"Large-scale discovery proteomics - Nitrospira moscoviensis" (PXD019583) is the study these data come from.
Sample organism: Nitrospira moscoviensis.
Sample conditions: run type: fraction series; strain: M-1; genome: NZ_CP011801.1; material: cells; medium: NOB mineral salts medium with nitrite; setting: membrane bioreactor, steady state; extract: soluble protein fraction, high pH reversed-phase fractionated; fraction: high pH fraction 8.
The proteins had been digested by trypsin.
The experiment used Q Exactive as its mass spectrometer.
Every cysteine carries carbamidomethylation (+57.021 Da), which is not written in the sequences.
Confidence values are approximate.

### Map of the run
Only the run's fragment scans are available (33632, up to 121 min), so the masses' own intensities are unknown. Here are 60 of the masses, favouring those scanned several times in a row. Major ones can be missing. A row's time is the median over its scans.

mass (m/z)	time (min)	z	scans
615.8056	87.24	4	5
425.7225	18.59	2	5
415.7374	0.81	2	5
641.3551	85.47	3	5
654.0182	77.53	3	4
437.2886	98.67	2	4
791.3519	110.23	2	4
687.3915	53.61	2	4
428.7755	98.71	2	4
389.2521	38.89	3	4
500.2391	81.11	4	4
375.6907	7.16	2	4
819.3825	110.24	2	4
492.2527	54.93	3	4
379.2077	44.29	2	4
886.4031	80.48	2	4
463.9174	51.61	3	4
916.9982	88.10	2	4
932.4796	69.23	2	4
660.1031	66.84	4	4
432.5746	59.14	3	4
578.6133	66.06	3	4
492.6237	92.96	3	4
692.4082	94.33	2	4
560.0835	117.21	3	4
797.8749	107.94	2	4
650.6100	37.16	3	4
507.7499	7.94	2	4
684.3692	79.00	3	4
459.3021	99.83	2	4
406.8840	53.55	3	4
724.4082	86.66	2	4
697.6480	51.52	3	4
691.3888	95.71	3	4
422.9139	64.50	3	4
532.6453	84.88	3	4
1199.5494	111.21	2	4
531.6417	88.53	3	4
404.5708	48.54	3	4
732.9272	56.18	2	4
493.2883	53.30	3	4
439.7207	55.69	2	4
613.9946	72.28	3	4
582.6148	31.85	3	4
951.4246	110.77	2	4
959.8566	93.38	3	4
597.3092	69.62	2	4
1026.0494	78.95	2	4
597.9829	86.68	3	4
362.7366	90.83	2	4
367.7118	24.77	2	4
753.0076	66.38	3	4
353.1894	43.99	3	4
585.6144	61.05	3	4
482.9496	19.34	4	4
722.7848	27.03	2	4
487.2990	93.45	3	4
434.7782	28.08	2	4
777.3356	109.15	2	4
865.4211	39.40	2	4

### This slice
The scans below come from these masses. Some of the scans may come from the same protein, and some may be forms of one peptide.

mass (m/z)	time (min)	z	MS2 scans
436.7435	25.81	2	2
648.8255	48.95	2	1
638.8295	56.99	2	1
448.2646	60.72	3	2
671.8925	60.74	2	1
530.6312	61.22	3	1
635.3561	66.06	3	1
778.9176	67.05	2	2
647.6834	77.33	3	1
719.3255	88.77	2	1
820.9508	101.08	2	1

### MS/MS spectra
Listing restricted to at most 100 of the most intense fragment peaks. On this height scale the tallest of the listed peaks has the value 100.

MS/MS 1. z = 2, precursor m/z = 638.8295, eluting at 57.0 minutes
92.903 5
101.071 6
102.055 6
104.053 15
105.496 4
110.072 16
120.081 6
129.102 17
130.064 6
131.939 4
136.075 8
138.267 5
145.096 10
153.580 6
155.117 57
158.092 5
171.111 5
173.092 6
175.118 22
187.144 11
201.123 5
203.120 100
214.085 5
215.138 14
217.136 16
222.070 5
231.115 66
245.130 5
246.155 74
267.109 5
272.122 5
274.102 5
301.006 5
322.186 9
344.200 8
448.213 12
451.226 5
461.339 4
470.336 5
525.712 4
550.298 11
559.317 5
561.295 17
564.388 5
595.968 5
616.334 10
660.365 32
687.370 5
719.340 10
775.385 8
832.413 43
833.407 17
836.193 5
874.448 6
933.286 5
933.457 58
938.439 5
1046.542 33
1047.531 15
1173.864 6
Fragment assignments:
mz,ion
104.053,immonium M
158.092,y_1-NH3
175.118,y_1
187.144,LT-CO internal
201.123,LS internal
203.120,a_2
215.138,LT internal
217.136,ML-CO internal
231.115,b_2
245.130,ML internal
246.155,y_2
272.122,GDV internal
274.102,TGD internal
344.200,b_3
448.213,y_4
561.295,y_5
660.365,y_6
775.385,y_7
832.413,y_8
933.457,y_9
1046.542,y_10
Suggested sequence: VMLTGDVLSDAR
Est. probability: 99%
Next best: none found
Source protein: Protein translocase subunit SecD (secD, A0A0K2GGE0)

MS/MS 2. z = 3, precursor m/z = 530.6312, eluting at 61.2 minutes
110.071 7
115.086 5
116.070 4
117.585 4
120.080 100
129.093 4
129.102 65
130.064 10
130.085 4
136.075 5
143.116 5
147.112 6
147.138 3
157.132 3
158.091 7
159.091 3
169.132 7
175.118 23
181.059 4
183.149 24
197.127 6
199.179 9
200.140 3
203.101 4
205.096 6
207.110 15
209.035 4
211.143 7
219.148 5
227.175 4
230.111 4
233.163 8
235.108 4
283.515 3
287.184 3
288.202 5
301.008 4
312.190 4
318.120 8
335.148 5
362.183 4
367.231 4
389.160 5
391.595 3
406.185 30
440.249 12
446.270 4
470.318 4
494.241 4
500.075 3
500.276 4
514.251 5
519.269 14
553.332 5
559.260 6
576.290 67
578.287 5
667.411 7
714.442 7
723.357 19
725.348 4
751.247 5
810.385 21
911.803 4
Fragment assignments:
mz,ion
120.080,immonium F
158.091,y_1-NH3
175.118,y_1
205.096,FG internal
207.110,SF-CO internal
211.143,b_2-NH3
230.111,TGA internal
235.108,SF internal
312.190,PIT internal
318.120,y_2-NH3
335.148,y_2
362.183,y_6^2
389.160,y_3-NH3
406.185,y_3
440.249,PITGA internal
519.269,y_4
553.332,PITGAL internal
559.260,y_5-NH3
576.290,y_5
667.411,b_7
723.357,y_6
810.385,y_7
Suggested sequence: VKPITGALSFGLACR
Est. probability: 98%
Next best: none found
Source protein: AAA+ ATPase domain-containing protein (NITMOv2_2237, A0A0K2GCH9)

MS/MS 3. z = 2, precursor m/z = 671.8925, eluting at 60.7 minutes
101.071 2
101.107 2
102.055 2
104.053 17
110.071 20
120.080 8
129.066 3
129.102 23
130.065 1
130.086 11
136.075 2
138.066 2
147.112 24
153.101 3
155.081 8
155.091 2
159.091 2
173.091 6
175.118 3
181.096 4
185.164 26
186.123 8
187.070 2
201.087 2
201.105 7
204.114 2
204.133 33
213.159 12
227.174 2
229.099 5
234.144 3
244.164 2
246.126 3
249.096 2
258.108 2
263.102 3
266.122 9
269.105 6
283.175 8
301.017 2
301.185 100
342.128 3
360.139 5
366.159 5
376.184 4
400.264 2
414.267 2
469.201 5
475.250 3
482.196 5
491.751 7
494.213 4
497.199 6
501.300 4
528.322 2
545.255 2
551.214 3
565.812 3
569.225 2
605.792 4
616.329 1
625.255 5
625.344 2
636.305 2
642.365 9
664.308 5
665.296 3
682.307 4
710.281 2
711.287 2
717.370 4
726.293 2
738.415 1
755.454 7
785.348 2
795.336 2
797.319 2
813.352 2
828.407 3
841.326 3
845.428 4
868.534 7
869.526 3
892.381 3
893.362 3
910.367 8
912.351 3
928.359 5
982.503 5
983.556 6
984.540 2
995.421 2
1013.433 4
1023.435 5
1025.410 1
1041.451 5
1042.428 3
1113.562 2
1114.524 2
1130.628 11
Fragment assignments:
mz,ion
101.071,immonium Q
101.107,immonium K
120.080,immonium F
129.102,y_1-H2O
130.086,y_1-NH3
147.112,y_1
185.164,a_2
213.159,b_2
244.164,y_2
376.184,IFD internal
400.264,y_3
475.250,b_4
528.322,y_4
565.812,y_9^2
625.344,y_5-NH3
642.365,y_5
738.415,y_6-NH3
755.454,y_6
868.534,y_7
983.556,y_8
1130.628,y_9
Suggested sequence: VIFDLLNQRPK
Est. probability: 99%
Next best: none found
Source protein: Protein translocase subunit SecD (secD, A0A0K2GGE0)

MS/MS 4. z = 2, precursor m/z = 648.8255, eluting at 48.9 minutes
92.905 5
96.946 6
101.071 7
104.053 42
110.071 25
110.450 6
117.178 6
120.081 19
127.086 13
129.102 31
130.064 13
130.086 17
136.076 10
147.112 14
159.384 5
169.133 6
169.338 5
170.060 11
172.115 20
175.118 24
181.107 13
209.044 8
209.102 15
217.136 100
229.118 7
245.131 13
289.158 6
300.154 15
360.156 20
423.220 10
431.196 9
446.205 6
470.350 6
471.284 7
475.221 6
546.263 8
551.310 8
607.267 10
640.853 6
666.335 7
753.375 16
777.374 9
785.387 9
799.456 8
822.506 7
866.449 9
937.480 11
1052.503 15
Fragment assignments:
mz,ion
104.053,immonium M
120.081,immonium F
129.102,y_1-H2O
130.086,y_1-NH3
147.112,y_1
217.136,a_2
229.118,LD internal
245.131,b_2
300.154,LDA internal
360.156,b_3
423.220,y_3
431.196,b_4
551.310,y_4
666.335,y_5
753.375,y_6
866.449,y_7
937.480,y_8
1052.503,y_9
Suggested sequence: MLDALSDKFEK
Est. probability: 99%
Next best: none found
Source protein: Signal recognition particle protein (ffh, A0A0K2GG99)

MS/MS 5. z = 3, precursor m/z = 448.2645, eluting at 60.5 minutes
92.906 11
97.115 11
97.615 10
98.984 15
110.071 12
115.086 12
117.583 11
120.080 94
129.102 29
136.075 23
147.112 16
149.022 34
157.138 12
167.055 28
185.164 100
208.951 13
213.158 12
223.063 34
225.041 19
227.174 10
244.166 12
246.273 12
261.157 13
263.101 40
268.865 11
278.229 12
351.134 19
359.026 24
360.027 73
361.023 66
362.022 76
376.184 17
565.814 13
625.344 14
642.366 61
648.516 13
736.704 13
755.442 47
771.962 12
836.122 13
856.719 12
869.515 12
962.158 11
Same neutral mass as scan 3, at another charge and at about the same time. Shared peaks include scan 3's b_2, y_1, y_2, y_5, y_6 and y_9^2.
Fragment assignments:
mz,ion
120.080,immonium F
129.102,y_1-H2O
147.112,y_1
185.164,a_2
213.158,b_2
244.166,y_2
376.184,IFD internal
565.814,y_9^2
625.344,y_5-NH3
642.366,y_5
755.442,y_6
Suggested sequence: VIFDLLNQRPK
Est. probability: 99%
Next best: none found
Source protein: Protein translocase subunit SecD (secD, A0A0K2GGE0)

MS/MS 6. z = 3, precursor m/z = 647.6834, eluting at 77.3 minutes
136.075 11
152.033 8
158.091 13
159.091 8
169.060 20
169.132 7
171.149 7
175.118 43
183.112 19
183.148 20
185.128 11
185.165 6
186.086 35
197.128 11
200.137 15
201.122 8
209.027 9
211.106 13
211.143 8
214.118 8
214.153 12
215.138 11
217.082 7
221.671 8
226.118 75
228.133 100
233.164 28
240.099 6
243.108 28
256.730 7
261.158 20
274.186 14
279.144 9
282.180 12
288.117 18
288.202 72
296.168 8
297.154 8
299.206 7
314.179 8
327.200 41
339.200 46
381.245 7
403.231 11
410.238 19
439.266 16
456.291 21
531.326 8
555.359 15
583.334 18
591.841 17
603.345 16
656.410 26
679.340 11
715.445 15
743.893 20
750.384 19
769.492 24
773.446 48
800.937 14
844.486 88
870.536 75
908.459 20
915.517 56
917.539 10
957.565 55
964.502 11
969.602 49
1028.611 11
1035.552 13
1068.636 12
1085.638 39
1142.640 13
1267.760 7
Fragment assignments:
mz,ion
158.091,a_2
169.060,b_2-NH3
175.118,y_1
186.086,b_2
243.108,b_3
274.186,y_2
403.231,y_3
531.326,y_4
715.445,y_6
743.893,y_13^2
844.486,y_7
915.517,y_8
1028.611,y_9
1142.640,y_10
Suggested sequence: GQGVLSEQNIAEALKEVR
Est. probability: 99%
Next best: none found
Source protein: Signal recognition particle protein (ffh, A0A0K2GG99)
Probably mixed in: IPQIAGIVTDLR (2+), giving b_2 211.143, y_2 288.202, b_3 339.200, y_5 603.345, y_7 773.446, y_9 957.565

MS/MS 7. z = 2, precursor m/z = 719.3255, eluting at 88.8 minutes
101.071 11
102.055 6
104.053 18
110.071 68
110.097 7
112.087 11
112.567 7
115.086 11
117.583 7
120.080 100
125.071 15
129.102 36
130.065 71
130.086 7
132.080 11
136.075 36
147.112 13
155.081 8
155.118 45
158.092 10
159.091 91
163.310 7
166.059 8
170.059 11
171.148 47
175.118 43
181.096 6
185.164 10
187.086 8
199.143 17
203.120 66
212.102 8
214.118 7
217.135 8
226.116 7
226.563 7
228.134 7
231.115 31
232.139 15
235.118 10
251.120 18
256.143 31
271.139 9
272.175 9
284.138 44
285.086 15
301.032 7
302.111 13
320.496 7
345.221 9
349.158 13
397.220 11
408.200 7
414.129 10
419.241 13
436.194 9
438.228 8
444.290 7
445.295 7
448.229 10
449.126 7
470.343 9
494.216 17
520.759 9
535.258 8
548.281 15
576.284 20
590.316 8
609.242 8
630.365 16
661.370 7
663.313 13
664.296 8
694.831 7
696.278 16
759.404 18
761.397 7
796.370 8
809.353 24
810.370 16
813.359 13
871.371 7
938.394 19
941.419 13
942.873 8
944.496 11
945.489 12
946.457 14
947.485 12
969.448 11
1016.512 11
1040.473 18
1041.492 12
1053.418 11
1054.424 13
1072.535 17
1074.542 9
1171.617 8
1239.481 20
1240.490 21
Fragment assignments:
mz,ion
102.055,immonium E
104.053,immonium M
112.087,immonium R-NH3
158.092,y_1-NH3
159.091,immonium W
171.148,a_2
175.118,y_1
199.143,b_2
232.139,y_2
494.216,y_4
609.242,y_5
696.278,y_6
809.353,y_7
938.394,y_8
1053.418,y_9
1054.424,y_9 iso1
1239.481,y_10
1240.490,y_10 iso1
Suggested sequence: VVWDELSDMMGR
Est. probability: 99%
Next best: none found
Source protein: Signal recognition particle protein (ffh, A0A0K2GG99)

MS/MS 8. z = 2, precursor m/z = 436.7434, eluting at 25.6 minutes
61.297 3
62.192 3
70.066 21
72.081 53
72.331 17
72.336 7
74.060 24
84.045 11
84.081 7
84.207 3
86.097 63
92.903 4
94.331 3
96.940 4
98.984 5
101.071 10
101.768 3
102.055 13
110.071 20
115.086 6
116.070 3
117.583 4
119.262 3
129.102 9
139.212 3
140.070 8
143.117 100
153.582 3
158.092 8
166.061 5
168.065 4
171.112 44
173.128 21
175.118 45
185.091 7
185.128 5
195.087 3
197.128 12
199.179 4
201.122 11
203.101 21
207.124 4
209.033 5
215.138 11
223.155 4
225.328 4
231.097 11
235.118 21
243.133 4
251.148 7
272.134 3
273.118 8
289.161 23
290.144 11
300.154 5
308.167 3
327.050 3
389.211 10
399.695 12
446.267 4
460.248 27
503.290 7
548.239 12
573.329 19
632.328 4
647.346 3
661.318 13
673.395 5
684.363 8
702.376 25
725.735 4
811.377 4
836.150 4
Fragment assignments:
mz,ion
72.081,immonium V
84.045,immonium E-H2O
86.097,immonium L/I
102.055,immonium E
143.117,a_2
158.092,y_1-NH3
171.112,b_2
175.118,y_1
185.128,IA internal
215.138,EI-CO internal
243.133,EI internal
272.134,y_2-H2O
273.118,y_2-NH3
290.144,y_2
300.154,b_3
389.211,y_3
460.248,y_4
573.329,y_5
684.363,y_6-H2O
702.376,y_6
Suggested sequence: AVEIAVDR
Est. probability: 99%
Next best: none found
Source protein: Protein translocase subunit SecD (secD, A0A0K2GGE0)

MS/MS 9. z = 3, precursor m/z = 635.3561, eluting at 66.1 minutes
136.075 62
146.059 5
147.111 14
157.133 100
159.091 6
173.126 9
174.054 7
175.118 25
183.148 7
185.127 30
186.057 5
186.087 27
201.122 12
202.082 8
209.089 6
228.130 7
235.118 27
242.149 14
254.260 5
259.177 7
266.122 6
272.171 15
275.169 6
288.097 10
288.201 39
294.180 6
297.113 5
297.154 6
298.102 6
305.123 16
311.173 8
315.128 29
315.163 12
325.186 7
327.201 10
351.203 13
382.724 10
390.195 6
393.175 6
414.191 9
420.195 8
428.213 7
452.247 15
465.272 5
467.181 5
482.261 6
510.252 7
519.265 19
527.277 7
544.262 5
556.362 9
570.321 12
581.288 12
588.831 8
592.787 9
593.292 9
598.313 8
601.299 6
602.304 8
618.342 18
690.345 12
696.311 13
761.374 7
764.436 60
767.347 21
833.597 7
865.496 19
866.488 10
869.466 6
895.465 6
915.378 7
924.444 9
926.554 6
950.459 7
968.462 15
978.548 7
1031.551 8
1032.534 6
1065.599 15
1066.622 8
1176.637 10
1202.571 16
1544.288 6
Fragment assignments:
mz,ion
147.111,y_1
157.133,a_2
173.126,y_3^2
185.127,b_2
242.149,b_3
315.128,GQE internal
327.201,QVV internal
382.724,y_7^2
420.195,PGHQ internal
428.213,IGQE internal
519.265,PGHQV internal
570.321,a_6
581.288,b_6-NH3
588.831,y_11-NH3^2
598.313,b_6
764.436,y_7
865.496,y_8
978.548,y_9
1065.599,y_10
1176.637,y_11-NH3
Suggested sequence: AIGQEVLQSLTPGHQVVK
Est. probability: 90%
Next best: none found
Source protein: Signal recognition particle protein (ffh, A0A0K2GG99)

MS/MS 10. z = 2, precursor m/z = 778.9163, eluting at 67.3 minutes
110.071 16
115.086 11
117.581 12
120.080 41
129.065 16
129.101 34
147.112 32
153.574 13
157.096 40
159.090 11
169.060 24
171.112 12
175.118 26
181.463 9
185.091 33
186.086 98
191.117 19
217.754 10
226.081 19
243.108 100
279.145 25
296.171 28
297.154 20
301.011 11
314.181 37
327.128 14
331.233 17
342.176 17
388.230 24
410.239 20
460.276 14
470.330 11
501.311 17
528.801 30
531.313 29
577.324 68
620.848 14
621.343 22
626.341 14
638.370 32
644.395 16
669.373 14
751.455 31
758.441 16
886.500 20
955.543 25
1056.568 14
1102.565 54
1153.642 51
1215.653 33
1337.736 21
Compared with scan 6, the neutral mass is about 384.21 Da lighter. Recurring here: that scan's b_2 and b_3. Shifted by that mass: that scan's y_4 to 147.112 (y_1 here), y_6 to 331.233 (y_3 here), y_7 to 460.276 (y_4 here), y_8 to 531.313 (y_5 here), y_9 to 644.395 (y_6 here).
Fragment assignments:
mz,ion
129.101,y_1-H2O
147.112,y_1
169.060,b_2-NH3
186.086,b_2
226.081,b_3-NH3
243.108,b_3
314.181,a_4
331.233,y_3
342.176,b_4
460.276,y_4
531.313,y_5
644.395,y_6
758.441,y_7
886.500,y_8
1102.565,y_10
1215.653,y_11
Suggested sequence: GQGVLSEQNIAEALK
Est. probability: 99%
Next best: none found
Source protein: Signal recognition particle protein (ffh, A0A0K2GG99)

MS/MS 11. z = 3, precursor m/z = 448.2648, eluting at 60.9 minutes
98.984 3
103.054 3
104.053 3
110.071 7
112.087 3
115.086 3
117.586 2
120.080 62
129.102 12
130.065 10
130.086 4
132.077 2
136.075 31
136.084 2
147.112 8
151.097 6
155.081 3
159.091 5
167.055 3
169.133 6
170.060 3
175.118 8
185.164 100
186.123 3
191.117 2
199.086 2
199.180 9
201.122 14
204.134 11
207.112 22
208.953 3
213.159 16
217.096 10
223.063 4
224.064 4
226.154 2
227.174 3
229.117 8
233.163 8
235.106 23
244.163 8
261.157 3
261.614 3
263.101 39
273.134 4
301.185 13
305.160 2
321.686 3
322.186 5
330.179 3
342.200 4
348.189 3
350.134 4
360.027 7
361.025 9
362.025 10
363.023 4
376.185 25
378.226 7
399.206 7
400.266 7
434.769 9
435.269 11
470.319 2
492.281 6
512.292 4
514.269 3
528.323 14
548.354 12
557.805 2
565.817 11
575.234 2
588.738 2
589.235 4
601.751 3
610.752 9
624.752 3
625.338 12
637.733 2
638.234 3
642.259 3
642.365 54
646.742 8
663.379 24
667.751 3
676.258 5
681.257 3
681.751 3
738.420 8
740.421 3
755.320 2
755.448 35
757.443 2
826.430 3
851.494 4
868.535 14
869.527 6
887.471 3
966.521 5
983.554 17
Same precursor as scan 5 and at about the same time. Recurring here: scan 5's b_2, y_1, y_2, y_5, y_6 and y_9^2.
Fragment assignments:
mz,ion
112.087,immonium R-NH3
120.080,immonium F
129.102,y_1-H2O
130.086,y_1-NH3
147.112,y_1
185.164,a_2
199.180,LL-CO internal
201.122,DL-CO internal
213.159,b_2
226.154,y_2-H2O
227.174,LL internal
229.117,DL internal
233.163,IF-CO internal
244.163,y_2
261.157,IF internal
263.101,FD internal
321.686,y_5^2
342.200,DLL internal
376.185,IFD internal
378.226,y_6^2
399.206,NQR internal
400.266,y_3
434.769,y_7^2
492.281,y_8^2
512.292,LNQR internal
528.323,y_4
565.817,y_9^2
625.338,y_5-NH3
642.365,y_5
738.420,y_6-NH3
755.448,y_6
868.535,y_7
983.554,y_8
Suggested sequence: VIFDLLNQRPK
Est. probability: 99%
Next best: none found
Source protein: Protein translocase subunit SecD (secD, A0A0K2GGE0)
Probably mixed in: AYDLLFR (2+), giving y_1 175.118, b_2 235.106, y_2 322.186, b_3 350.134, y_3 435.269, y_4 548.354, y_5 663.379

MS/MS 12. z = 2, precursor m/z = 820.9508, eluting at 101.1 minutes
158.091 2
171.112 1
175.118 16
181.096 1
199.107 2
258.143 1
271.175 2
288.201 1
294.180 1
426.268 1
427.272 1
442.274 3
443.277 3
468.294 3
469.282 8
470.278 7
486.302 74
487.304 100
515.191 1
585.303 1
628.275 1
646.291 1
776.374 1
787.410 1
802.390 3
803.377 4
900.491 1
Fragment assignments:
mz,ion
171.112,b_2
258.143,b_3
787.410,y_8
900.491,y_9
Suggested sequence: LGSLEQILGMLPGGQK
Est. probability: 90%
Next best: none found
Source protein: Signal recognition particle protein (ffh, A0A0K2GG99)

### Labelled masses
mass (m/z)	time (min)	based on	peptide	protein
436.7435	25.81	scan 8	AVEIAVDR	secD
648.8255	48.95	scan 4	MLDALSDKFEK	ffh
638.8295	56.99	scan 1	VMLTGDVLSDAR	secD
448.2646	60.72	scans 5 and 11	VIFDLLNQRPK	secD
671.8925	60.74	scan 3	VIFDLLNQRPK	secD
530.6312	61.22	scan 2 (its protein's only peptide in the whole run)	VKPITGALSFGLACR	AAA+ ATPase domain-containing protein (A0A0K2GCH9) (rests on one peptide)
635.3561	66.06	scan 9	AIGQEVLQSLTPGHQVVK	ffh
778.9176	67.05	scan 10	GQGVLSEQNIAEALK	ffh
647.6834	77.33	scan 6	GQGVLSEQNIAEALKEVR	ffh
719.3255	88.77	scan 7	VVWDELSDMMGR	ffh
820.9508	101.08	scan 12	LGSLEQILGMLPGGQK	ffh

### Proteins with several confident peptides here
- Scans 1, 3, 5, 8 and 11: 3 peptides of Protein translocase subunit SecD (secD, A0A0K2GGE0). These scans cover residues 67-74, 270-281 and 531-541 of its 547 residues.
- Scans 4, 6, 7, 9, 10 and 12: 6 peptides of Signal recognition particle protein (ffh, A0A0K2GG99). These scans cover residues 1-11, 18-35, 59-88 and 346-361 of its 448 residues.